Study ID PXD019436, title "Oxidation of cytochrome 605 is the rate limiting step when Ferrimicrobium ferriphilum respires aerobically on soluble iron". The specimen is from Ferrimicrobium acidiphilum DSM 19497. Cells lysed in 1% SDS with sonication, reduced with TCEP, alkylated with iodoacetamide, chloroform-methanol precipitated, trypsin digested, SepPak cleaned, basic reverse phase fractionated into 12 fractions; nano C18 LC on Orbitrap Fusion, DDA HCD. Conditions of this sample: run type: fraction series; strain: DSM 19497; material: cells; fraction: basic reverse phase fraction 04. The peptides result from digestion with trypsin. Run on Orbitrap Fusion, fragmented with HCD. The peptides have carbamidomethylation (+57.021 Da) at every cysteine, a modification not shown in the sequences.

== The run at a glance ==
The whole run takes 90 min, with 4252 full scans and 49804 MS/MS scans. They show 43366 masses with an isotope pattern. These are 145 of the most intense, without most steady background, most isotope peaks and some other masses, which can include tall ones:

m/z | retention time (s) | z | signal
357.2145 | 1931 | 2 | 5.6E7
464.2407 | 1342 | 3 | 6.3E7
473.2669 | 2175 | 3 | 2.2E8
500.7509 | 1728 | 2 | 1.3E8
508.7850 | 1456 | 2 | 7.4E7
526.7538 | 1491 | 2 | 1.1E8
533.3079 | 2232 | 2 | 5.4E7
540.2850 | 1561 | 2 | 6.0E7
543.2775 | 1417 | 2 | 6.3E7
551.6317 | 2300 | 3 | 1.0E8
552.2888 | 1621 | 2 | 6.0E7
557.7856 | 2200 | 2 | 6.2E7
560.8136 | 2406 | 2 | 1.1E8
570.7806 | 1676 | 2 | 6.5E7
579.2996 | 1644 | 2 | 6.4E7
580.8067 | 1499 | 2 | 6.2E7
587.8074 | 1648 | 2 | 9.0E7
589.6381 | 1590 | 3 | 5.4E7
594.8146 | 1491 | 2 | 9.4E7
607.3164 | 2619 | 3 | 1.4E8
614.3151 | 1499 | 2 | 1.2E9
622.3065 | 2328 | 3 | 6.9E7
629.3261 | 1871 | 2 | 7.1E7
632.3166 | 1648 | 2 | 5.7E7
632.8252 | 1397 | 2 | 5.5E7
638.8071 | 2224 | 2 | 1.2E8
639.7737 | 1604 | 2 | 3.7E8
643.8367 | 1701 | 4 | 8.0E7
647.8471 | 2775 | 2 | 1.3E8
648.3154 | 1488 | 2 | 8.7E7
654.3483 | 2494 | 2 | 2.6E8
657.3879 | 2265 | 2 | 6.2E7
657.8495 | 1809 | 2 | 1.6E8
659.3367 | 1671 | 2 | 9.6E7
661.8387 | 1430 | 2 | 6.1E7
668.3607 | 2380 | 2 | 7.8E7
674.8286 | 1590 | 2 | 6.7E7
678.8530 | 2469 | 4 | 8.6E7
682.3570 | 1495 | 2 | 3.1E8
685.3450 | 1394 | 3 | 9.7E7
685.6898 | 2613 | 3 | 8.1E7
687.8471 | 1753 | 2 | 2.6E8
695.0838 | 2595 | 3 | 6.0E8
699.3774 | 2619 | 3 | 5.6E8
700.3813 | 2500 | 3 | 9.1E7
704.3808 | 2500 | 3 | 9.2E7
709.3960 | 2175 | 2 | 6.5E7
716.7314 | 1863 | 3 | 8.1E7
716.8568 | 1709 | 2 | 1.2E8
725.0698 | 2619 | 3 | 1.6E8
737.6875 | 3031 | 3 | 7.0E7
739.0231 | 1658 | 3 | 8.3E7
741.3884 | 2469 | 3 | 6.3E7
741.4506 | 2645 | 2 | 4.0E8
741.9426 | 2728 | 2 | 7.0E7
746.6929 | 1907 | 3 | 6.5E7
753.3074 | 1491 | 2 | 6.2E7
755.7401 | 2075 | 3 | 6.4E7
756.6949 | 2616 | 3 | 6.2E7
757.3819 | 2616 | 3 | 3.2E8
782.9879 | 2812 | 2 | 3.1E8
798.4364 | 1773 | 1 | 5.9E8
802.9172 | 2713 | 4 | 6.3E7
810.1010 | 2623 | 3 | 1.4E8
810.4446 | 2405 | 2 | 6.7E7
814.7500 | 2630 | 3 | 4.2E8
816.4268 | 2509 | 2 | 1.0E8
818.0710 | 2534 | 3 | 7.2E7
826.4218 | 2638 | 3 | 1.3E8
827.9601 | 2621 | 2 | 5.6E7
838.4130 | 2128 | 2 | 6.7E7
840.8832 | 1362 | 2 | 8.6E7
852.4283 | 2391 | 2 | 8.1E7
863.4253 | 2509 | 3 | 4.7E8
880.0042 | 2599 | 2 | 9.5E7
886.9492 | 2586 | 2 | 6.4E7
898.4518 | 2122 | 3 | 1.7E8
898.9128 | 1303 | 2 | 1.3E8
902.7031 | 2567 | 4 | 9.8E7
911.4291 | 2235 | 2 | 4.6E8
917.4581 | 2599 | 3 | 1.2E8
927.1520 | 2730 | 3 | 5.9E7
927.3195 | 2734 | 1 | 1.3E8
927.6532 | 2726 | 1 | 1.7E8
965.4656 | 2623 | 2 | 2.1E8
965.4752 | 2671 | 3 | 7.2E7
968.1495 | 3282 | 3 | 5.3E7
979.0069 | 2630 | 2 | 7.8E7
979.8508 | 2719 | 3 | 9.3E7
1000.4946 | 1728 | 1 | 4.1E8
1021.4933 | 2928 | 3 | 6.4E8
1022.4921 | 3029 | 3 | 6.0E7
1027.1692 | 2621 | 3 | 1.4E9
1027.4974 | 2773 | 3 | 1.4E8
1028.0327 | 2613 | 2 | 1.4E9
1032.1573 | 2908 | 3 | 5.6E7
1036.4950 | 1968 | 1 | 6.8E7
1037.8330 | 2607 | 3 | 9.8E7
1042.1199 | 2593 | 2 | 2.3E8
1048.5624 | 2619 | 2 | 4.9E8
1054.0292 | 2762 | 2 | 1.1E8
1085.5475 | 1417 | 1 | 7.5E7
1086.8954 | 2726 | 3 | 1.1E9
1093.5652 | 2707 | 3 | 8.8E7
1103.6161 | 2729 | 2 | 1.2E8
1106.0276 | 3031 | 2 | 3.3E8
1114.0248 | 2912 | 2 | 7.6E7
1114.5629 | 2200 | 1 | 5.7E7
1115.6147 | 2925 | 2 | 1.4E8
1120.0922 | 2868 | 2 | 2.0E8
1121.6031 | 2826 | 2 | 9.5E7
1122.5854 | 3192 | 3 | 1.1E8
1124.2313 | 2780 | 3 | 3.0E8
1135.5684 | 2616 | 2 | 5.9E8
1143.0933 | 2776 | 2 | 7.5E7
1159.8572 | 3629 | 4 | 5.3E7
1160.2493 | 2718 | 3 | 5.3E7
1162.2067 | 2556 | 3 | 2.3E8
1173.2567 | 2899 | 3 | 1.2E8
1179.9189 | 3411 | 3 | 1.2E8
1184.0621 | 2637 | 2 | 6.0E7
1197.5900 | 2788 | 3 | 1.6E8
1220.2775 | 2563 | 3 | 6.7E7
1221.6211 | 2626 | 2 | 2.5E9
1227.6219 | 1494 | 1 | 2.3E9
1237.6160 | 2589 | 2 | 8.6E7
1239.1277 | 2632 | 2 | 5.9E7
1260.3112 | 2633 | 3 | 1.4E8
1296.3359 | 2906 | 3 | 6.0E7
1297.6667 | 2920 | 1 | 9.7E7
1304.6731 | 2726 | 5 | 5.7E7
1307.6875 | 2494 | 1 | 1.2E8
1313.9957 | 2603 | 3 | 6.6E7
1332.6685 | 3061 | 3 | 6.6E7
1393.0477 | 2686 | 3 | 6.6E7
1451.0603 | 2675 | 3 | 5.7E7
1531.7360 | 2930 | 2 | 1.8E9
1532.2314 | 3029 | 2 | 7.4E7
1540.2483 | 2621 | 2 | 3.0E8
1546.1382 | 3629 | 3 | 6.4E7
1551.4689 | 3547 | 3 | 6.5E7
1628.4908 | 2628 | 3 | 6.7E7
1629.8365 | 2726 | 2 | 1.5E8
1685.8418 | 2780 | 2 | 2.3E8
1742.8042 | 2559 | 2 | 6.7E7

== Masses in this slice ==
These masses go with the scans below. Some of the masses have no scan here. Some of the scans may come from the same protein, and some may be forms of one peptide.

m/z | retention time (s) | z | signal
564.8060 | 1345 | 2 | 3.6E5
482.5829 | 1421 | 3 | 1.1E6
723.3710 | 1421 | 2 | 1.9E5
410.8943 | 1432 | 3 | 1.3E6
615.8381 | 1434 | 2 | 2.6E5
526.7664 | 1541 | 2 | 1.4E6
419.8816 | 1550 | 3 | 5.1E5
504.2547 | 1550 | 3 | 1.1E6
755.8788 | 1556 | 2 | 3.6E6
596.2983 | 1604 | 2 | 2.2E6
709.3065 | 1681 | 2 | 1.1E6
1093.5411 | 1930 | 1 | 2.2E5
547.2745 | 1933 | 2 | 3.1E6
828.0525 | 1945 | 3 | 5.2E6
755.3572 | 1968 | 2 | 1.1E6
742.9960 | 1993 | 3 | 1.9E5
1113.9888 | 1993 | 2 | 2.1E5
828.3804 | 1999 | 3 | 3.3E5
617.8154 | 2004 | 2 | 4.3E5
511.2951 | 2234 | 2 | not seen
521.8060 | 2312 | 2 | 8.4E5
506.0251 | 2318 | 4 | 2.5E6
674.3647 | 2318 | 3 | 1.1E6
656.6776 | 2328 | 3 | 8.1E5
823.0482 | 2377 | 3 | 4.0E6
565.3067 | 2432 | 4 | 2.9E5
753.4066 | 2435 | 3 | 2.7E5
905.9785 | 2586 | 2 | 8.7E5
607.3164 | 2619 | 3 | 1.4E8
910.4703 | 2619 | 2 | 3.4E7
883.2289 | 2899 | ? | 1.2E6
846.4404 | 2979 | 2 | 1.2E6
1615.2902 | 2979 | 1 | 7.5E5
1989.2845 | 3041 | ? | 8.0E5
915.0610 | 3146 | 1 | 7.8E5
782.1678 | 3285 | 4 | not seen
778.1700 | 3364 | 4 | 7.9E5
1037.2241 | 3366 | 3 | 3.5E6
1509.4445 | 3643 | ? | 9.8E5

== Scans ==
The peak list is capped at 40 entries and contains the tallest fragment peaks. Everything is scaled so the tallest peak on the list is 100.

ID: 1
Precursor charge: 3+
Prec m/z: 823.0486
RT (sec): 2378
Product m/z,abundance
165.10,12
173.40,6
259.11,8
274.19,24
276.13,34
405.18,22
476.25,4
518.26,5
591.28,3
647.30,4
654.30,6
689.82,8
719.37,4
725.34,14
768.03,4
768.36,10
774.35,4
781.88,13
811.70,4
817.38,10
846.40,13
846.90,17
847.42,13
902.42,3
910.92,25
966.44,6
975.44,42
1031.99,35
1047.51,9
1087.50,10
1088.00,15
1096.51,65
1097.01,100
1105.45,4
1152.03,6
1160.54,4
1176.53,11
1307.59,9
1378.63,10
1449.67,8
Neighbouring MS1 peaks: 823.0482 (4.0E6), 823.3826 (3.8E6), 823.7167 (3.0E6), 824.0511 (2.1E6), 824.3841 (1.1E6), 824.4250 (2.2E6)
Putative peptide: FQELEEQ[+0.9840]LAAMEAEGAKDSDVR, 0.99
From: DNA-directed RNA polymerase subunit beta' (rpoC, A0A0D8FX28)
Labelled peaks:
ion	m/z
y2 +VR	274.19
y4 +SD	476.25
y5 +D	591.28
y6 +K	719.37
y10	1047.51
y12 +ME	1307.59
y12(2+)	654.30
y13 +A	1378.63
y13(2+)	689.82
y14 +A	1449.67
y14(2+)	725.34
y15(2+) +L	781.88
y16(2+) +Q[+0.9840]	846.40
y17(2+) +E	910.92
y18(2+) +E	975.44
y19(2+) +L	1031.99
y20(2+) +E	1096.51
b2 +FQ	276.13
b3 +E	405.18
b4 +L	518.26
b5 +E	647.30
b10	1160.54
y18-H2O(2+)	966.44
y20-H2O(2+)	1087.50
y20-NH3(2+)	1088.00
y21-NH3(2+)	1152.03
b2-NH3	259.11
p-NH3(3+)	817.38
y16(2+) M+1	846.90
y20(2+) M+1	1097.01

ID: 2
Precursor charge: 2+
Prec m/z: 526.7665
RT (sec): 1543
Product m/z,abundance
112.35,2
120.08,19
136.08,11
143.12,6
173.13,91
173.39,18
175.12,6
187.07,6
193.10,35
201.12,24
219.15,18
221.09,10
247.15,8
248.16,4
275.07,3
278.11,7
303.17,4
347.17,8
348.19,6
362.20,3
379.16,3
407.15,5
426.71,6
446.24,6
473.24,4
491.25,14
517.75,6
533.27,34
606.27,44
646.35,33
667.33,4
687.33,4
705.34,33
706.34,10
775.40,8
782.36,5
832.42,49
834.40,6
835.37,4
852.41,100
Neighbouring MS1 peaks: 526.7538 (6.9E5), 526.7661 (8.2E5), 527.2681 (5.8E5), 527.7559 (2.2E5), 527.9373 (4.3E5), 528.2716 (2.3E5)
Putative peptide: SIFVDENTK, 0.99
From: Succinate--CoA ligase [ADP-forming] subunit alpha (sucD, A0A0D8FSZ0)
Labelled peaks:
ion	m/z
y2 +TK	248.16
y3 +N	362.20
y4 +E	491.25
y5 +D	606.27
y6 +V	705.34
y7 +F	852.41
y7(2+)	426.71
b2 +SI	201.12
b3 +F	348.19
y4-H2O	473.24
y6-H2O	687.33
y7-H2O	834.40
a2	173.13
internal FV-CO	219.15
internal FV	247.15
imm F	120.08
Probable co-eluting peptide: GYGEISVGDR/2 at m/z 526.75, with y1 175.12, b2 221.09, b3 278.11, y3 347.17, y4 446.24, y5 533.27, y6 646.35, b7 706.34, y7 775.40, y8 832.42

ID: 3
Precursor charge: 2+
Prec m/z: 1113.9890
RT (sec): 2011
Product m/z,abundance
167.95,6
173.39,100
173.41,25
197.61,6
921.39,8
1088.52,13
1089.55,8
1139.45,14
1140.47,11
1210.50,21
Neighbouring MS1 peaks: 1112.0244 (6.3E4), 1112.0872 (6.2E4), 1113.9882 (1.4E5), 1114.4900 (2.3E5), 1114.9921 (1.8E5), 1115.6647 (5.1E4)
Putative peptide: FQELEEQLAAM[+15.9949]EAEGAKDSD, 0.60
From: DNA-directed RNA polymerase subunit beta' (rpoC, A0A0D8FX28), if the peptide is right
Labelled peaks:
ion	m/z
y9	921.39
y11 +AM[+15.9949]	1139.45
y12 +A	1210.50
b9	1088.52

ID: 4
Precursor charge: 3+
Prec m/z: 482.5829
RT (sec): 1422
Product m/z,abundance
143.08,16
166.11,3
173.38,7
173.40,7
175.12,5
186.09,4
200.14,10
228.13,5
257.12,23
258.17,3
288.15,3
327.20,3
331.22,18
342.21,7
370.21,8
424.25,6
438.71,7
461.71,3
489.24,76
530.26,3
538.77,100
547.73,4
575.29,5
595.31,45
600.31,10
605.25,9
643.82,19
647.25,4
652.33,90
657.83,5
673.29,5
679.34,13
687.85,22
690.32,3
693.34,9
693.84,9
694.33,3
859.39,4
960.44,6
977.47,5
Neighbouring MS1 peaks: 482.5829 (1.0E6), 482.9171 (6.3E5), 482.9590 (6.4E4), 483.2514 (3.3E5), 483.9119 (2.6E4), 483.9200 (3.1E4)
Putative peptide: AANLVTSVDEDRR, 0.99
From: DNA-directed RNA polymerase subunit beta' (rpoC, A0A0D8FX28)
Labelled peaks:
ion	m/z
y1 +R	175.12
y2 +R	331.22
y2(2+)	166.11
y4 +ED	575.29
y4(2+)	288.15
y5 +D	690.32
y7(2+) +SV	438.71
y8 +T	977.47
y8(2+)	489.24
y9(2+) +V	538.77
y10(2+) +L	595.31
y11(2+) +N	652.33
y12(2+) +A	687.85
b2 +AA	143.08
b3 +N	257.12
b4 +L	370.21
y5-NH3	673.29
y7-NH3	859.39
y8-NH3	960.44
y9-NH3(2+)	530.26
y11-NH3(2+)	643.82
y12-NH3(2+)	679.34
a4	342.21
internal AN	186.09
internal NL-CO	200.14
internal NL	228.13
internal NLV	327.20

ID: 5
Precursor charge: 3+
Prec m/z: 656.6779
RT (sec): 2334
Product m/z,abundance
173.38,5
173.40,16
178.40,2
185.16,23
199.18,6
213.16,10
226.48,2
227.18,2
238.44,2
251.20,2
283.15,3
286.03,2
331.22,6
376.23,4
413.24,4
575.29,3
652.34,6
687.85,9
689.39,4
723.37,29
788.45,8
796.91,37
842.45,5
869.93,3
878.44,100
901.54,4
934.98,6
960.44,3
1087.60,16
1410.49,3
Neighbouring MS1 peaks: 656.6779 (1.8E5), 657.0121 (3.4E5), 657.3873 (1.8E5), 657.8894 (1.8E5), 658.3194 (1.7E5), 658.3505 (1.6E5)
Compared with scan 4, this peptide measures about 522.29 Da heavier. Recurring here: that scan's y2, y4, y11(2+) and y12(2+).
Putative peptide: VIYFAANLVTSVDEDRR, 0.99
From: DNA-directed RNA polymerase subunit beta' (rpoC, A0A0D8FX28)
Labelled peaks:
ion	m/z
y2 +RR	331.22
y4 +ED	575.29
y11(2+)	652.34
y12(2+) +A	687.85
y13(2+) +A	723.37
y14(2+) +F	796.91
y15(2+) +Y	878.44
y16(2+) +I	934.98
b2 +VI	213.16
b3 +Y	376.23
y8-NH3	960.44
y15-NH3(2+)	869.93
a2	185.16

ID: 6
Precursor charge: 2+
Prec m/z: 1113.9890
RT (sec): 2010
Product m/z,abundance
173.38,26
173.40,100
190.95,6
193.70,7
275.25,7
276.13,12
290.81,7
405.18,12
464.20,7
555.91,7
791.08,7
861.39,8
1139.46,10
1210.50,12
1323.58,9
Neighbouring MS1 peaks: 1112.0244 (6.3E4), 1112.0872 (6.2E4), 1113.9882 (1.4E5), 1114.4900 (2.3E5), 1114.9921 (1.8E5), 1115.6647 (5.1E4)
Putative peptide: FQELEEQLAAM[+15.9949]EAEGAKDSD, 0.90
From: DNA-directed RNA polymerase subunit beta' (rpoC, A0A0D8FX28)
Labelled peaks:
ion	m/z
y4	464.20
y11	1139.46
y12 +A	1210.50
y13 +L	1323.58
b2 +FQ	276.13
b3 +E	405.18

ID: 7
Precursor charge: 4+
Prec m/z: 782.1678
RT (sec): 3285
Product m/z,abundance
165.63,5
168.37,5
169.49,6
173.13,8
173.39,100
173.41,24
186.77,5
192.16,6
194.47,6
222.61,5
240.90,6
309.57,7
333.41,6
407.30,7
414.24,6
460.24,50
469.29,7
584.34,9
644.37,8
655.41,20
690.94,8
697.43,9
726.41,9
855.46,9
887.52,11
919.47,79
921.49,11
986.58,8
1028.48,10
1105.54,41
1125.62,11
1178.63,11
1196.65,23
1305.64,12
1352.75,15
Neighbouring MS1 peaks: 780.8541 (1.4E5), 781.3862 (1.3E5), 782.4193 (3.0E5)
Putative peptide: SLGGVGLIELGEAVGVVAAQSIGEPGTQLTM[+15.9949]R, 0.90
From: DNA-directed RNA polymerase subunit beta' (rpoC, A0A0D8FX28)
Labelled peaks:
ion	m/z
y8	919.47
y8(2+)	460.24
y10 +GE	1105.54
y12 +SI	1305.64
b5	414.24
b7 +GL	584.34
b8 +I	697.43
b12	1125.62
b13 +A	1196.65
b15 +VG	1352.75
a2	173.13

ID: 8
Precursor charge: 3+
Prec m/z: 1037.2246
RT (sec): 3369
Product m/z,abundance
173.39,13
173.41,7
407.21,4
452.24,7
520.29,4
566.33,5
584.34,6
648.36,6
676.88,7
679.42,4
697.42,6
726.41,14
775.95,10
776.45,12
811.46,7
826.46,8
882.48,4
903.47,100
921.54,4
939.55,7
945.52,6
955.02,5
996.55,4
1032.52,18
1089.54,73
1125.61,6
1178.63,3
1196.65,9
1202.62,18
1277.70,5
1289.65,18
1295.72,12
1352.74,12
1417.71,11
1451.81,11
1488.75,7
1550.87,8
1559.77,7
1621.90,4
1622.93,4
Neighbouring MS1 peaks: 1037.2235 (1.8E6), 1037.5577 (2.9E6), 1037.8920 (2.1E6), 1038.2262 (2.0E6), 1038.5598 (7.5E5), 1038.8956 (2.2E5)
Relative to scan 7, this peptide measures about 15.99 Da lighter. The peaks in common include scan 7's b7, b8, b12, b13 and b15. Moved by the same mass, divided by the ion's charge: that scan's y8 to 903.47, y8(2+) to 452.24, y10 to 1089.54, y12 to 1289.65.
Putative peptide: SLGGVGLIELGEAVGVVAAQSIGEPGTQLTMR, 0.99
From: DNA-directed RNA polymerase subunit beta' (rpoC, A0A0D8FX28)
Labelled peaks:
ion	m/z
y3 +TMR	407.21
y4 +L	520.29
y5 +Q	648.36
y8 +PGT	903.47
y8(2+)	452.24
y9 +E	1032.52
y10 +G	1089.54
y11 +I	1202.62
y12 +S	1289.65
y13 +Q	1417.71
y14 +A	1488.75
y15 +A	1559.77
b7	584.34
b8 +I	697.42
b9 +E	826.46
b10 +L	939.55
b12 +GE	1125.61
b13 +A	1196.65
b14 +V	1295.72
b15 +G	1352.74
b16 +V	1451.81
b17 +V	1550.87
b7-H2O	566.33
b8-H2O	679.42
b10-H2O	921.54
b14-H2O	1277.70

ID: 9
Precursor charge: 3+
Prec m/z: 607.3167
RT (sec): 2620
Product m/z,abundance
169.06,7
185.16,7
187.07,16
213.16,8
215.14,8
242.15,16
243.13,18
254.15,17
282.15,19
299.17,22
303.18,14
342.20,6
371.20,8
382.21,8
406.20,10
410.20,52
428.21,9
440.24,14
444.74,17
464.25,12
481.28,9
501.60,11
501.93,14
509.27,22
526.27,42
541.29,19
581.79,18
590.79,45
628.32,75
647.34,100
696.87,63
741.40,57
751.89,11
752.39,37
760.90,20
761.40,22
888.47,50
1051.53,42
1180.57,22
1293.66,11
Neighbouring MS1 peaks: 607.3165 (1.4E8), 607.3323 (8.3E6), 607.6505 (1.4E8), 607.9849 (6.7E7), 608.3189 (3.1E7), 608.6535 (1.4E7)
Putative peptide: EGLQVLEYFLSTHGAR, 0.99
From: DNA-directed RNA polymerase subunit beta' (rpoC, A0A0D8FX28)
Labelled peaks:
ion	m/z
y3 +GAR	303.18
y4 +H	440.24
y5 +T	541.29
y6 +S	628.32
y7 +L	741.40
y7(2+)	371.20
y8 +F	888.47
y8(2+)	444.74
y9 +Y	1051.53
y9(2+)	526.27
y10 +E	1180.57
y10(2+)	590.79
y11 +L	1293.66
y11(2+)	647.34
y12(2+) +V	696.87
y13(2+) +Q	760.90
b2 +EG	187.07
b4 +LQ	428.21
y10-H2O(2+)	581.79
y13-H2O(2+)	751.89
b2-H2O	169.06
b3-H2O	282.15
b4-H2O	410.20
b5-H2O	509.27
b7-NH3	752.39
internal VL-CO	185.16
internal VL	213.16
internal LE-CO	215.14
internal LQ	242.15
internal LE	243.13
internal GLQ	299.17
internal VLE	342.20
internal LEY	406.20
y13(2+) M+1	761.40

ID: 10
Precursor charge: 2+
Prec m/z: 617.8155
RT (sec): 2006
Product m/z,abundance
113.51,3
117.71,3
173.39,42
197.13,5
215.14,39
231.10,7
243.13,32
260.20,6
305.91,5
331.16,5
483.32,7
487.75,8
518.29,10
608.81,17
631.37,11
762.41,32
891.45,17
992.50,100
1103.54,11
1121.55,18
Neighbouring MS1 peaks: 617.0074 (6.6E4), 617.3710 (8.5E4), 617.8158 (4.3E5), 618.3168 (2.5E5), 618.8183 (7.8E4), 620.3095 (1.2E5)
Putative peptide: LETEMLEEIK, 0.99
From: DNA-directed RNA polymerase subunit beta' (rpoC, A0A0D8FX28)
Labelled peaks:
ion	m/z
y2 +IK	260.20
y4 +EE	518.29
y5 +L	631.37
y6 +M	762.41
y7 +E	891.45
y8 +T	992.50
y9 +E	1121.55
b2 +LE	243.13
y8-H2O(2+)	487.75
y9-H2O	1103.54
a2	215.14
p-H2O(2+)	608.81
internal ET	231.10

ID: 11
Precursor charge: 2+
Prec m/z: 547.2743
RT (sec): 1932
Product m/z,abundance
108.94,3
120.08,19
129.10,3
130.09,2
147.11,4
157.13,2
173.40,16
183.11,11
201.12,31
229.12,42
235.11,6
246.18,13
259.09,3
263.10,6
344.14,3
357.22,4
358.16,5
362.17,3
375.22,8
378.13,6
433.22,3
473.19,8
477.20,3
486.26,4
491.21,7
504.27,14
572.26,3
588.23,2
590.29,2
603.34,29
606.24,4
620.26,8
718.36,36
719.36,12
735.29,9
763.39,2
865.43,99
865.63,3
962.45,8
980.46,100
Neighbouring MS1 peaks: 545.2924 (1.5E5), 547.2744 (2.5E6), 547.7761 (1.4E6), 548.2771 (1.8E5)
Putative peptide: IDFDVEQ[+0.9840]VK, 0.99
From: DNA-directed RNA polymerase subunit beta' (rpoC, A0A0D8FX28)
Labelled peaks:
ion	m/z
y1 +K	147.11
y2 +V	246.18
y3 +Q[+0.9840]	375.22
y4 +E	504.27
y5 +V	603.34
y6 +D	718.36
y7 +F	865.43
y7(2+)	433.22
y8 +D	980.46
b2 +ID	229.12
b4 +FD	491.21
b5 +V	590.29
y1-H2O	129.10
y1-NH3	130.09
y3-H2O	357.22
y4-H2O	486.26
y8-H2O	962.45
a2	201.12
internal DF-CO	235.11
internal EQ[+0.9840]	259.09
internal DF	263.10
internal VEQ[+0.9840]	358.16
internal FDV	362.17
internal DFD	378.13
internal DVEQ[+0.9840]	473.19
internal DFDV	477.20
imm F	120.08

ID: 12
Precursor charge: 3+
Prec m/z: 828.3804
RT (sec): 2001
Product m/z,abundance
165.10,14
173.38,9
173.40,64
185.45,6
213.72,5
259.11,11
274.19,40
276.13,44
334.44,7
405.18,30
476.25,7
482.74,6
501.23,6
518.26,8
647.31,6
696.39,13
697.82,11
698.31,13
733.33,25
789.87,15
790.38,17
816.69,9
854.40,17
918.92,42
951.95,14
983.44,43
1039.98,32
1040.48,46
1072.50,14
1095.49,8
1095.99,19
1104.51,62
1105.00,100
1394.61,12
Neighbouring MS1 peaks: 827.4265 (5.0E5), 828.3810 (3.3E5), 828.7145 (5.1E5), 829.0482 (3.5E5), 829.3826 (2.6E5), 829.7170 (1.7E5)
Against scan 1, the neutral mass is about 16.00 Da heavier. The peaks in common include scan 1's b2, b3, b4, b5, y2 and y4. Shifted by that mass, divided by the ion's charge: that scan's y13 to 1394.61, y13(2+) to 697.82, y14(2+) to 733.33, y15(2+) to 789.87, y16(2+) to 854.40.
Putative peptide: FQELEEQ[+0.9840]LAAM[+15.9949]EAEGAKDSDVR, 0.90
From: DNA-directed RNA polymerase subunit beta' (rpoC, A0A0D8FX28)
Labelled peaks:
ion	m/z
y2 +VR	274.19
y4 +SD	476.25
y13	1394.61
y13(2+)	697.82
y14(2+) +A	733.33
y15(2+) +L	789.87
y16(2+) +Q[+0.9840]	854.40
y17(2+) +E	918.92
y18(2+) +E	983.44
y19(2+) +L	1039.98
y20(2+) +E	1104.51
b2 +FQ	276.13
b3 +E	405.18
b4 +L	518.26
b5 +E	647.31
y20-H2O(2+)	1095.49
y20-NH3(2+)	1095.99
b2-NH3	259.11
b4-NH3	501.23
b9-NH3	1072.50
y13(2+) M+1	698.31
y15(2+) M+1	790.38
y19(2+) M+1	1040.48
y20(2+) M+1	1105.00

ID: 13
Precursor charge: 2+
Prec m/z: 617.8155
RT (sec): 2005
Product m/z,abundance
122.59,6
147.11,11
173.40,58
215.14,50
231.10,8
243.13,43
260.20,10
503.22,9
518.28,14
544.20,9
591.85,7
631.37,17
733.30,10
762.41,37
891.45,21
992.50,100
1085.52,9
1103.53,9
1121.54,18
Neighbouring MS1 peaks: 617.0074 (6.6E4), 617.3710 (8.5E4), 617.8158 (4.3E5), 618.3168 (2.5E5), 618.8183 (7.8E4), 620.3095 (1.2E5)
Same precursor as scan 10 and at about the same time. Recurring here: scan 10's b2, y2, y4, y5, y6, y7, y8 and y9.
Putative peptide: LETEMLEEIK, 0.99
From: DNA-directed RNA polymerase subunit beta' (rpoC, A0A0D8FX28)
Labelled peaks:
ion	m/z
y1 +K	147.11
y2 +I	260.20
y4 +EE	518.28
y5 +L	631.37
y6 +M	762.41
y7 +E	891.45
y8 +T	992.50
y9 +E	1121.54
b2 +LE	243.13
y9-H2O	1103.53
a2	215.14
internal ET	231.10
internal EMLE	503.22

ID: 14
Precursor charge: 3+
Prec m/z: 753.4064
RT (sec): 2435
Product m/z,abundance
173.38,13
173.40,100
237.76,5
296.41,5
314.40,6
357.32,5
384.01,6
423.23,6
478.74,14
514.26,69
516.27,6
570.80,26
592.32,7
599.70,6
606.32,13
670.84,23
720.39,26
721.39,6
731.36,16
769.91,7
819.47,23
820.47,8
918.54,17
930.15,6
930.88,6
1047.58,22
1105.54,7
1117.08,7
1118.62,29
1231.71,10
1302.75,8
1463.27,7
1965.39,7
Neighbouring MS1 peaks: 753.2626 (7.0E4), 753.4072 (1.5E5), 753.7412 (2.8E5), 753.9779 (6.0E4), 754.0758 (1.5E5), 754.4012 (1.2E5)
Putative peptide: HGAHLTNPQALAEVVVQQFAK, 0.90
From: 2-succinyl-6-hydroxy-2, 4-cyclohexadiene-1-carboxylate synthase (FEAC_27390, A0A0D8FQI3)
Labelled peaks:
ion	m/z
y6	720.39
y7 +V	819.47
y8 +V	918.54
y9 +E	1047.58
y10 +A	1118.62
y11 +L	1231.71
y12 +A	1302.75
b5	516.27
b7 +TN	731.36
b9(2+) +PQ	478.74
b10(2+) +A	514.26
b11(2+) +L	570.80
b12(2+) +A	606.32
b13(2+) +E	670.84
b15(2+) +VV	769.91

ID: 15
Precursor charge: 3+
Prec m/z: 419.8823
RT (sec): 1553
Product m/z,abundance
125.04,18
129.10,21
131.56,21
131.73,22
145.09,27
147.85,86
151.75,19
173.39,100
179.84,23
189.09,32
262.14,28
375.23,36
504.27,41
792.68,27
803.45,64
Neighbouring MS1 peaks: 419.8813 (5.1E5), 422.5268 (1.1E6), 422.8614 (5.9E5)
Putative peptide: DTTHLSVELN[+0.9840]K, 0.90
From: DsrE/DsrF-like family protein (FEAC_02130, A0A0D8FXH7)
Labelled peaks:
ion	m/z
y2 +N[+0.9840]K	262.14
y3 +L	375.23
y4 +E	504.27
y7 +LSV	803.45
y1-H2O	129.10
a2	189.09

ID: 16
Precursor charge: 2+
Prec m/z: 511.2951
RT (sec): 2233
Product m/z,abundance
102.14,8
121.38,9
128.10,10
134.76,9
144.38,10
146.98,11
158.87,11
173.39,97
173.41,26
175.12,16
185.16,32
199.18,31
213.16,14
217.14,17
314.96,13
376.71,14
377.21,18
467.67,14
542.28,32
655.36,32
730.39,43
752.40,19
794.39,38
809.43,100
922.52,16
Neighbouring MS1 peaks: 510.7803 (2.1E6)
Putative peptide: VLGPLGFYR, 0.99
From: thioredoxin-dependent peroxiredoxin (bcp1, A0A0D8FXG0)
Labelled peaks:
ion	m/z
y1 +R	175.12
y4 +GFY	542.28
y5 +L	655.36
y6(2+) +P	376.71
y7 +G	809.43
y8 +L	922.52
b2 +VL	213.16
a2	185.16

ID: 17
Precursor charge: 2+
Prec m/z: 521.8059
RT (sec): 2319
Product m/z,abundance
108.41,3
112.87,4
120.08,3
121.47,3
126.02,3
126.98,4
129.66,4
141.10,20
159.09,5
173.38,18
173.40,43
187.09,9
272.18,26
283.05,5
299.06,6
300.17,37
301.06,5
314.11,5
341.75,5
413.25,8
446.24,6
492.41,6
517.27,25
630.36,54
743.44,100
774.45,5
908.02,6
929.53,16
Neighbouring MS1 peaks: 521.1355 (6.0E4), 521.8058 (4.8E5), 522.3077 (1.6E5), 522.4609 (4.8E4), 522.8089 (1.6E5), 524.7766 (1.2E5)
Putative peptide: IWLLAEAAR, 0.99
From: Glycolate oxidase iron-sulfur subunit (glpC4, A0A0D8FRY6)
Labelled peaks:
ion	m/z
y4	446.24
y5 +A	517.27
y6 +L	630.36
y7 +L	743.44
y8 +W	929.53
b2 +IW	300.17
b3 +L	413.25
a2	272.18
imm W	159.09

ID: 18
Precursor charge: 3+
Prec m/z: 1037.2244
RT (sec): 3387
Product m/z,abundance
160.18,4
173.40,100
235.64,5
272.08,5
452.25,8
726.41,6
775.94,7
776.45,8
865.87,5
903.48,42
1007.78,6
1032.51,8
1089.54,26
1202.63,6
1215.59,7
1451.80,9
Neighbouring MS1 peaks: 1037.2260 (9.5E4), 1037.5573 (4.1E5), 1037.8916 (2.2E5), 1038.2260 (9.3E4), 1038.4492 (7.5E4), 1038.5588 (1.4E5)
Same precursor as scan 8 and at about the same time. Recurring here: that scan's b16, y8, y8(2+), y9, y10 and y11.
Putative peptide: SLGGVGLIELGEAVGVVAAQSIGEPGTQLTMR, 0.60
From: DNA-directed RNA polymerase subunit beta' (rpoC, A0A0D8FX28), if the peptide is right
Labelled peaks:
ion	m/z
y8	903.48
y8(2+)	452.25
y9 +E	1032.51
y10 +G	1089.54
y11 +I	1202.63
b16	1451.80

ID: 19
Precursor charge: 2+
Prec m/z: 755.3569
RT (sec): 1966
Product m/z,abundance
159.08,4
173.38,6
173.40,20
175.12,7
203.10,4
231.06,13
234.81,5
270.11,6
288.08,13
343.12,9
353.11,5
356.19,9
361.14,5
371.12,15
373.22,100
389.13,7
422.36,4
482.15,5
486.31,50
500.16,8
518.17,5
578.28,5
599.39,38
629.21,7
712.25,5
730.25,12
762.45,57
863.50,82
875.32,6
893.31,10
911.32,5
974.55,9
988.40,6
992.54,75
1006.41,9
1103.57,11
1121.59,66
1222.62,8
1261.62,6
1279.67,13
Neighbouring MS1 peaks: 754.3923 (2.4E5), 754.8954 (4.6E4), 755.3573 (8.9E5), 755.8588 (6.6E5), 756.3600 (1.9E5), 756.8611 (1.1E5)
Putative peptide: DDGTEETYLLPTR, 0.99
From: DNA-directed RNA polymerase subunit beta' (rpoC, A0A0D8FX28)
Labelled peaks:
ion	m/z
y1 +R	175.12
y3 +PT	373.22
y4 +L	486.31
y5 +L	599.39
y6 +Y	762.45
y7 +T	863.50
y8 +E	992.54
y9 +E	1121.59
y11 +GT	1279.67
b2 +DD	231.06
b3 +G	288.08
b4 +T	389.13
b5 +E	518.17
b8 +ETY	911.32
y3-NH3	356.19
y9-H2O	1103.57
b4-H2O	371.12
b5-H2O	500.16
b6-H2O	629.21
b7-H2O	730.25
b8-H2O	893.31
b9-H2O	1006.41
a4	361.14
internal GT	159.08

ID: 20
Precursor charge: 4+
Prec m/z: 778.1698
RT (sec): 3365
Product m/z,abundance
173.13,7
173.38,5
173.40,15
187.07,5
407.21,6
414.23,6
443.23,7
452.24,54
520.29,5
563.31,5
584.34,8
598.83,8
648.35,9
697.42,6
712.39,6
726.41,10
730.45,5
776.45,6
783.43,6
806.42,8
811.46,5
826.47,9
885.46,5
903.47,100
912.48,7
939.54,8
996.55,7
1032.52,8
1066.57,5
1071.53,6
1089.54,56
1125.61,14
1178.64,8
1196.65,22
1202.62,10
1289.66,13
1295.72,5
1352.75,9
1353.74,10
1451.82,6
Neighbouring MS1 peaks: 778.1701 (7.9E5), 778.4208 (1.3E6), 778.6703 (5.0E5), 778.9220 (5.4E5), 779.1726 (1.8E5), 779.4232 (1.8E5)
Same neutral mass as scan 8, at another charge and at about the same time. Shared peaks include scan 8's y4, y5, y8, y8(2+), y9, y10, y11 and y12.
Putative peptide: SLGGVGLIELGEAVGVVAAQSIGEPGTQLTMR, 0.99
From: DNA-directed RNA polymerase subunit beta' (rpoC, A0A0D8FX28)
Labelled peaks:
ion	m/z
y3 +TMR	407.21
y4 +L	520.29
y5 +Q	648.35
y7 +GT	806.42
y8 +P	903.47
y8(2+)	452.24
y9 +E	1032.52
y10 +G	1089.54
y11 +I	1202.62
y12 +S	1289.66
b5	414.23
b7 +GL	584.34
b8 +I	697.42
b9 +E	826.47
b10 +L	939.54
b12 +GE	1125.61
b13 +A	1196.65
b14 +V	1295.72
b15 +G	1352.75
b16 +V	1451.82
y8-H2O	885.46
y8-H2O(2+)	443.23
y10-H2O	1071.53
b13-H2O	1178.64
a2	173.13
internal GE	187.07
b15 M+1	1353.74

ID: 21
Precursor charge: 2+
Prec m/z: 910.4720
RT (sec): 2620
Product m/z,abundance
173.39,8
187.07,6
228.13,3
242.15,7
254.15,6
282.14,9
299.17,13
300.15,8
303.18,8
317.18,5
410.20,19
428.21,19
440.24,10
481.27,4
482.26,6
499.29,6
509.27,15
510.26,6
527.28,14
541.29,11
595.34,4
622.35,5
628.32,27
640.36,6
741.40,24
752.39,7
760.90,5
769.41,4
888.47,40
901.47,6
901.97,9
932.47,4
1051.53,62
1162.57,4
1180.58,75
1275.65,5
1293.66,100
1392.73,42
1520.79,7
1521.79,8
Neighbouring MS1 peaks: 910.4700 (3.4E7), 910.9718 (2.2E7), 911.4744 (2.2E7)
The same neutral mass as scan 9, in a different charge state and at about the same time. The peaks in common include scan 9's y5, y6, y7, y8, y9, y10, y11 and y13(2+).
Putative peptide: EGLQVLEYFLSTHGAR, 0.99
From: DNA-directed RNA polymerase subunit beta' (rpoC, A0A0D8FX28)
Labelled peaks:
ion	m/z
y3 +GAR	303.18
y4 +H	440.24
y5 +T	541.29
y6 +S	628.32
y7 +L	741.40
y8 +F	888.47
y9 +Y	1051.53
y10 +E	1180.58
y11 +L	1293.66
y12 +V	1392.73
y13 +Q	1520.79
y13(2+)	760.90
b2 +EG	187.07
b3 +L	300.15
b4 +Q	428.21
b5 +V	527.28
b6 +L	640.36
b7 +E	769.41
b8 +Y	932.47
y10-H2O	1162.57
y11-H2O	1275.65
b3-H2O	282.14
b4-H2O	410.20
b5-H2O	509.27
b6-H2O	622.35
b7-NH3	752.39
a5	499.29
p-H2O(2+)	901.47
p-NH3(2+)	901.97
internal QV	228.13
internal LQ	242.15
internal GLQ	299.17
y13 M+1	1521.79

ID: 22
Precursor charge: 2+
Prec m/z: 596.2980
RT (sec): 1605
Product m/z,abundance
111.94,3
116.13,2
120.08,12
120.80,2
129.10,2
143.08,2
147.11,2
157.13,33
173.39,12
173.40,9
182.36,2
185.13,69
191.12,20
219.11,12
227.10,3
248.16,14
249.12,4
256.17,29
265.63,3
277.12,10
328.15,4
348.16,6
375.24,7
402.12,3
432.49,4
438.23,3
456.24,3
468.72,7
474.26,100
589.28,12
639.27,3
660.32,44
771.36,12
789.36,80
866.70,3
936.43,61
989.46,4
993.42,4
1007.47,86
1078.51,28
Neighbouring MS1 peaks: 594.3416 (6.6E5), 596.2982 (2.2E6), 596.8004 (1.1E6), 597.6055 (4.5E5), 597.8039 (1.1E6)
Putative peptide: LAAFEADPETK, 0.99
From: Succinate--CoA ligase [ADP-forming] subunit alpha (sucD, A0A0D8FSZ0)
Labelled peaks:
ion	m/z
y1 +K	147.11
y2 +T	248.16
y4 +PE	474.26
y5 +D	589.28
y6 +A	660.32
y7 +E	789.36
y8 +F	936.43
y8(2+)	468.72
y9 +A	1007.47
y10 +A	1078.51
b2 +LA	185.13
b3 +A	256.17
y1-H2O	129.10
y4-H2O	456.24
y7-H2O	771.36
y9-H2O	989.46
a2	157.13
internal AA	143.08
internal AF-CO	191.12
internal AF	219.11
internal PE	227.10
internal FE-CO	249.12
internal FE	277.12
internal PET	328.15
internal AFE	348.16
imm F	120.08

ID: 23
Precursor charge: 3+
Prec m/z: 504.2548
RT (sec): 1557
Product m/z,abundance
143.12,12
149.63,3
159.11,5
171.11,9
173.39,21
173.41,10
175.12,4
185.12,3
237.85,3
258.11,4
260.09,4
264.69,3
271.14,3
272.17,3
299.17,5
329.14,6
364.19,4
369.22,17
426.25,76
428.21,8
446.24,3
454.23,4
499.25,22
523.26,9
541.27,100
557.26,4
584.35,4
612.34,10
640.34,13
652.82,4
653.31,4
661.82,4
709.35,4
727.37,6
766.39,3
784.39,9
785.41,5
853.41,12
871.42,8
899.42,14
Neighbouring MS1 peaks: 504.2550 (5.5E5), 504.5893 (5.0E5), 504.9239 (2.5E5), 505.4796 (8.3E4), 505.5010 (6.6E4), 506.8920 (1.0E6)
Putative peptide: AVQEAIDGSVDGPPR, 0.99
From: thioredoxin-dependent peroxiredoxin (bcp1, A0A0D8FXG0)
Labelled peaks:
ion	m/z
y1 +R	175.12
y2 +P	272.17
y3 +P	369.22
y3(2+)	185.12
y4 +G	426.25
y5 +D	541.27
y5(2+)	271.14
y6 +V	640.34
y7(2+) +S	364.19
y9 +DG	899.42
b2 +AV	171.11
b3 +Q	299.17
b4 +E	428.21
b5 +A	499.25
b6 +I	612.34
b7 +D	727.37
b8 +G	784.39
b9 +S	871.42
y5-H2O	523.26
y8-H2O	766.39
y13-H2O(2+)	661.82
b7-H2O	709.35
b9-H2O	853.41
a2	143.12
internal QE	258.11
internal DGS	260.09
internal QEA	329.14

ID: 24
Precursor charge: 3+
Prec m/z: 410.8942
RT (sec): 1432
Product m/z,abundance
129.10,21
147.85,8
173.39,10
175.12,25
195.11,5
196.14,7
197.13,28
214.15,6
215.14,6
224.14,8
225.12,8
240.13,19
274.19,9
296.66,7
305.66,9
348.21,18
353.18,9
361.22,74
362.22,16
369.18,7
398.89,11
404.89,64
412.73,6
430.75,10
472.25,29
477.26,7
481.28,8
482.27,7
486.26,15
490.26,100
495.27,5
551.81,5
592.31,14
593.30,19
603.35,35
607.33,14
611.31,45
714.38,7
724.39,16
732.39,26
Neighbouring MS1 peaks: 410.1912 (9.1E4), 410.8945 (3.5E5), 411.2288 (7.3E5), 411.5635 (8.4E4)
Putative peptide: QLEKEIQ[+0.9840]SVR, 0.99
From: DNA-directed RNA polymerase subunit beta' (rpoC, A0A0D8FX28)
Labelled peaks:
ion	m/z
y1 +R	175.12
y2 +V	274.19
y3 +S	361.22
y4 +Q[+0.9840]	490.26
y5 +I	603.35
y6 +E	732.39
y7(2+) +K	430.75
y8(2+) +E	495.27
y9(2+) +L	551.81
y4-H2O	472.25
y6-H2O	714.38
y8-H2O(2+)	486.26
b2-H2O	224.14
b2-NH3	225.12
b3-H2O	353.18
b4-H2O	481.28
b4-NH3	482.27
b5-NH3	611.31
b5-H2O(2+)	305.66
b6-NH3	724.39
a2	214.15
p-H2O(3+)	404.89

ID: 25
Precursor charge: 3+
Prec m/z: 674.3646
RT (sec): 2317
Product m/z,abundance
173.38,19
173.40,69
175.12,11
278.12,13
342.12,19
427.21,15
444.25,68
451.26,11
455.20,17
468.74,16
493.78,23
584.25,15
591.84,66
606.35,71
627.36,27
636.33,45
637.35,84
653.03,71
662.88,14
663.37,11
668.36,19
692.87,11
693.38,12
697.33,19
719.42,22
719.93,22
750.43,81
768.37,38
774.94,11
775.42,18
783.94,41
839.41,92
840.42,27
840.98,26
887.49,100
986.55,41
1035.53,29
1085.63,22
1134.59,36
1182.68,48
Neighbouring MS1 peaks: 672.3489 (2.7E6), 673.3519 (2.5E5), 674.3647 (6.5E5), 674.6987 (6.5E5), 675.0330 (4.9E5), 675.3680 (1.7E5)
Putative peptide: M[+15.9949]GHIELAAPVVHIWYLR, 0.99
From: DNA-directed RNA polymerase subunit beta' (rpoC, A0A0D8FX28)
Labelled peaks:
ion	m/z
y1 +R	175.12
y3 +YL	451.26
y4 +W	637.35
y5 +I	750.43
y6 +H	887.49
y6(2+)	444.25
y7 +V	986.55
y7(2+)	493.78
y8 +V	1085.63
y9 +P	1182.68
y9(2+)	591.84
y10(2+) +A	627.36
y11(2+) +A	662.88
y12(2+) +L	719.42
y13(2+) +E	783.94
y15(3+) +HI	606.35
b3 +M[+15.9949]GH	342.12
b4 +I	455.20
b5 +E	584.25
b6 +L	697.33
b7 +A	768.37
b8 +A	839.41
b9(2+) +P	468.74
b10 +V	1035.53
b11 +V	1134.59
b12(2+) +H	636.33
b13(2+) +I	692.87
y13-H2O(2+)	774.94
b3-CH4SO	278.12
a4	427.21
p-CH4SO(3+)	653.03
p-H2O(3+)	668.36
b13(2+) M+1	693.38
y12(2+) M+1	719.93

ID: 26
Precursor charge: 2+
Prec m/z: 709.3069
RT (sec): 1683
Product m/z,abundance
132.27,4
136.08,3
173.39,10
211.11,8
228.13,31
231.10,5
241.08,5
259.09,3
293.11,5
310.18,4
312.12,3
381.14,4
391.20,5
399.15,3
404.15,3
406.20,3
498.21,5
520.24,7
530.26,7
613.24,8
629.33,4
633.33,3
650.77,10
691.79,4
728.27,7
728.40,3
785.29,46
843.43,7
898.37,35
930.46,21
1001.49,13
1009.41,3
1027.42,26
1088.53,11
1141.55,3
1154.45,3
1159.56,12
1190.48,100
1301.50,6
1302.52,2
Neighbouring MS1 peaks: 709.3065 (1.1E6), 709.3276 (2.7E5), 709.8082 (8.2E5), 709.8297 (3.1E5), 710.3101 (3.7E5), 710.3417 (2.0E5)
Putative peptide: VQYELGDDCYR, 0.99
From: Methyltransferase domain-containing protein (FEAC_09400, A0A0D8FVC2)
Labelled peaks:
ion	m/z
y3 +CYR	498.21
y4 +D	613.24
y5 +D	728.27
y6 +G	785.29
y7 +L	898.37
y8 +E	1027.42
y9 +Y	1190.48
b2 +VQ	228.13
b3 +Y	391.20
b4 +E	520.24
b5 +L	633.33
y8-H2O	1009.41
y10-H2O(2+)	650.77
b2-NH3	211.11
internal YE	293.11
internal YEL	406.20
imm Y	136.08

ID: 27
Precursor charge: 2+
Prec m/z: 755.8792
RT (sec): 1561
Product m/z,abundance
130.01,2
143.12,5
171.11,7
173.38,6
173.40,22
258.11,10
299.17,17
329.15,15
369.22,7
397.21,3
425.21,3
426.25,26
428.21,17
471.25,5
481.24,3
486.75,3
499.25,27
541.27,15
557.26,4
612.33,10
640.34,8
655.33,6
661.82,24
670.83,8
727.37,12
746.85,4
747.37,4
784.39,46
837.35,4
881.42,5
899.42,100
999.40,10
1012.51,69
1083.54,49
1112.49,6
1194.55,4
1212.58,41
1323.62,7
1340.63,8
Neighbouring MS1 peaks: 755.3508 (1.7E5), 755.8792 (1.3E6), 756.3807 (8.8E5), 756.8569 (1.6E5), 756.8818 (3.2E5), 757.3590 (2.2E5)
Same neutral mass as scan 23, in a different charge state and at about the same time. The peaks in common include scan 23's b4, b5, b6, y3, y4, y5, y6 and y9.
Putative peptide: AVQEAIDGSVDGPPR, 0.99
From: thioredoxin-dependent peroxiredoxin (bcp1, A0A0D8FXG0)
Labelled peaks:
ion	m/z
y3 +PPR	369.22
y4 +G	426.25
y5 +D	541.27
y6 +V	640.34
y9 +DGS	899.42
y10 +I	1012.51
y11 +A	1083.54
y12 +E	1212.58
y13(2+) +Q	670.83
b2 +AV	171.11
b3 +Q	299.17
b4 +E	428.21
b5 +A	499.25
b6 +I	612.33
y13-NH3	1323.62
y13-H2O(2+)	661.82
b5-H2O	481.24
a2	143.12
p-NH3(2+)	747.37
internal QE	258.11
internal QEA	329.15

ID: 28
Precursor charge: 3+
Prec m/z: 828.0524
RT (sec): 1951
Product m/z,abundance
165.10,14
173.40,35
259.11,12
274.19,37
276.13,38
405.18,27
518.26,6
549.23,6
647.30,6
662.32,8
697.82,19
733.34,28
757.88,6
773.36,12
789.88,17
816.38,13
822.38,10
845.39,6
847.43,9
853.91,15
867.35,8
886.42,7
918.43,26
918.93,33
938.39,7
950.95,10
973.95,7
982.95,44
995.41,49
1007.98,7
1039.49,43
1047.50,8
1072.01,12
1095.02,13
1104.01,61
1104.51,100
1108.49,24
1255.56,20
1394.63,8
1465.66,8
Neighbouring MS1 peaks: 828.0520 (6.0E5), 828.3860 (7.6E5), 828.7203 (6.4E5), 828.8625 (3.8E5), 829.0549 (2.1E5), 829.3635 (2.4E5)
Compared with scan 12, this peptide measures about 0.98 Da lighter. The peaks in common include that scan's b2, b3, b4, y2, y13, y13(2+), y14(2+) and y15(2+). Moved by the same mass, divided by the ion's charge: scan 12's y16(2+) to 853.91, y17(2+) to 918.43, y18(2+) to 982.95, y19(2+) to 1039.49, y20(2+) to 1104.01.
Putative peptide: FQELEEQLAAM[+15.9949]EAEGAKDSDVR, 0.99
From: DNA-directed RNA polymerase subunit beta' (rpoC, A0A0D8FX28)
Labelled peaks:
ion	m/z
y2 +VR	274.19
y8	847.43
y10 +AE	1047.50
y13 +AM[+15.9949]E	1394.63
y13(2+)	697.82
y14 +A	1465.66
y14(2+)	733.34
y15(2+) +L	789.88
y16(2+) +Q	853.91
y17(2+) +E	918.43
y18(2+) +E	982.95
y19(2+) +L	1039.49
y20(2+) +E	1104.01
b2 +FQ	276.13
b3 +E	405.18
b4 +L	518.26
y15-CH4SO(2+)	757.88
y16-NH3(2+)	845.39
y18-CH4SO(2+)	950.95
y18-H2O(2+)	973.95
y20-CH4SO(2+)	1072.01
y20-H2O(2+)	1095.02
b2-NH3	259.11
p-NH3(3+)	822.38
y17(2+) M+1	918.93
y20(2+) M+1	1104.51

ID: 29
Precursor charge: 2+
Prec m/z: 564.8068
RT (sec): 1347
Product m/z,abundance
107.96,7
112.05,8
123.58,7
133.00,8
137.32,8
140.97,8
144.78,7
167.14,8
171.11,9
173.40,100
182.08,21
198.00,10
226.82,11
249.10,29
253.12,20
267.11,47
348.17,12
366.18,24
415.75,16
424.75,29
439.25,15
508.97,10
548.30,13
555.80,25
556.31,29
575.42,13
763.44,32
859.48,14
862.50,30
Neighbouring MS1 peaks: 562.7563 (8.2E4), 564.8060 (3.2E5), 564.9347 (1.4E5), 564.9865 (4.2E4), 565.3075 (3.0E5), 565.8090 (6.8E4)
Putative peptide: EHVSKPVVAY, 0.99
From: Succinate--CoA ligase [ADP-forming] subunit alpha (sucD, A0A0D8FSZ0)
Labelled peaks:
ion	m/z
y1 +Y	182.08
y2 +A	253.12
y7	763.44
y8 +V	862.50
b2 +EH	267.11
b3 +V	366.18
b2-H2O	249.10
b3-H2O	348.17
p-H2O(2+)	555.80
internal VA	171.11

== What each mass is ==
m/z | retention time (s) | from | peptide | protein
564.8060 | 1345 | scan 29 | EHVSKPVVAY | sucD
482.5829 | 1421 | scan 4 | AANLVTSVDEDRR | rpoC
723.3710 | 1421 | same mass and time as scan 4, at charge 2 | AANLVTSVDEDRR | rpoC
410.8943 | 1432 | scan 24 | QLEKEIQ[+0.9840]SVR | rpoC
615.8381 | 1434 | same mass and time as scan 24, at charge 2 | QLEKEIQ[+0.9840]SVR | rpoC
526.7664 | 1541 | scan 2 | SIFVDENTK | sucD
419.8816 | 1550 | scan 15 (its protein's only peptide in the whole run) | DTTHLSVELN[+0.9840]K | DsrE/DsrF-like family protein (A0A0D8FXH7) (rests on one peptide)
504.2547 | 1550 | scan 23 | AVQEAIDGSVDGPPR | bcp1
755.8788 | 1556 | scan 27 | AVQEAIDGSVDGPPR | bcp1
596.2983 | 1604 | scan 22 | LAAFEADPETK | sucD
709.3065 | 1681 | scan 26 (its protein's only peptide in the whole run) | VQYELGDDCYR | Methyltransferase domain-containing protein (A0A0D8FVC2) (rests on one peptide)
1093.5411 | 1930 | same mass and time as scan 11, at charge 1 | IDFDVEQ[+0.9840]VK | rpoC
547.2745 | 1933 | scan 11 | IDFDVEQ[+0.9840]VK | rpoC
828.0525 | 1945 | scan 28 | FQELEEQLAAM[+15.9949]EAEGAKDSDVR | rpoC
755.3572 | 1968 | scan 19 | DDGTEETYLLPTR | rpoC
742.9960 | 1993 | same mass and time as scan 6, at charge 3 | FQELEEQLAAM[+15.9949]EAEGAKDSD | rpoC
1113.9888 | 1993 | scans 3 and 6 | FQELEEQLAAM[+15.9949]EAEGAKDSD | rpoC
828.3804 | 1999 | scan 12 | FQELEEQ[+0.9840]LAAM[+15.9949]EAEGAKDSDVR | rpoC
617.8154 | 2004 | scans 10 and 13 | LETEMLEEIK | rpoC
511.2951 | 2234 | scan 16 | VLGPLGFYR | bcp1
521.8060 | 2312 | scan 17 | IWLLAEAAR | glpC4
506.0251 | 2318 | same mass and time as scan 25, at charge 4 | M[+15.9949]GHIELAAPVVHIWYLR | rpoC
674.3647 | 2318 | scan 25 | M[+15.9949]GHIELAAPVVHIWYLR | rpoC
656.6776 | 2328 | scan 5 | VIYFAANLVTSVDEDRR | rpoC
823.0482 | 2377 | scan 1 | FQELEEQ[+0.9840]LAAMEAEGAKDSDVR | rpoC
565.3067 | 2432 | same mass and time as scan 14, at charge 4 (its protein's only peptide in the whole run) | HGAHLTNPQALAEVVVQQFAK | 2-succinyl-6-hydroxy-2, 4-cyclohexadiene-1-carboxylate synthase (A0A0D8FQI3) (rests on one peptide)
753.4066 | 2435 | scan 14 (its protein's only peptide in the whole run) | HGAHLTNPQALAEVVVQQFAK | 2-succinyl-6-hydroxy-2, 4-cyclohexadiene-1-carboxylate synthase (A0A0D8FQI3) (rests on one peptide)
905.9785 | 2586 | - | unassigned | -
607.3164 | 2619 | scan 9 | EGLQVLEYFLSTHGAR | rpoC
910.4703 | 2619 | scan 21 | EGLQVLEYFLSTHGAR | rpoC
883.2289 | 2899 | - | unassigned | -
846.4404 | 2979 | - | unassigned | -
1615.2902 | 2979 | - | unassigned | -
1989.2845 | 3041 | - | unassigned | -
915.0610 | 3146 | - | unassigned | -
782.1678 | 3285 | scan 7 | SLGGVGLIELGEAVGVVAAQSIGEPGTQLTM[+15.9949]R | rpoC
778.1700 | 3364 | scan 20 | SLGGVGLIELGEAVGVVAAQSIGEPGTQLTMR | rpoC
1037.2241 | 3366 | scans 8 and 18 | SLGGVGLIELGEAVGVVAAQSIGEPGTQLTMR | rpoC
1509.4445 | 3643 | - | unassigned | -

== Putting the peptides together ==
- Scans 1, 4, 5, 6, 7, 8, 9, 10, 11, 12, 13, 19, 20, 21, 24, 25 and 28: 11 peptides of DNA-directed RNA polymerase subunit beta' (rpoC, A0A0D8FX28). These scans cover residues 92-108, 135-151, 158-167, 181-202, 207-216, 275-283, 838-853, 975-1006 and 1063-1075 of its 1281 residues. Scans 3 and 18 may belong here too.
- Scans 2, 22 and 29: 3 peptides of Succinate--CoA ligase [ADP-forming] subunit alpha (sucD, A0A0D8FSZ0). These scans cover residues 2-10, 195-205 and 227-236 of its 294 residues.
- Scans 16, 23 and 27: 2 peptides of thioredoxin-dependent peroxiredoxin (bcp1, A0A0D8FXG0). These scans cover residues 105-113 and 146-160 of its 162 residues.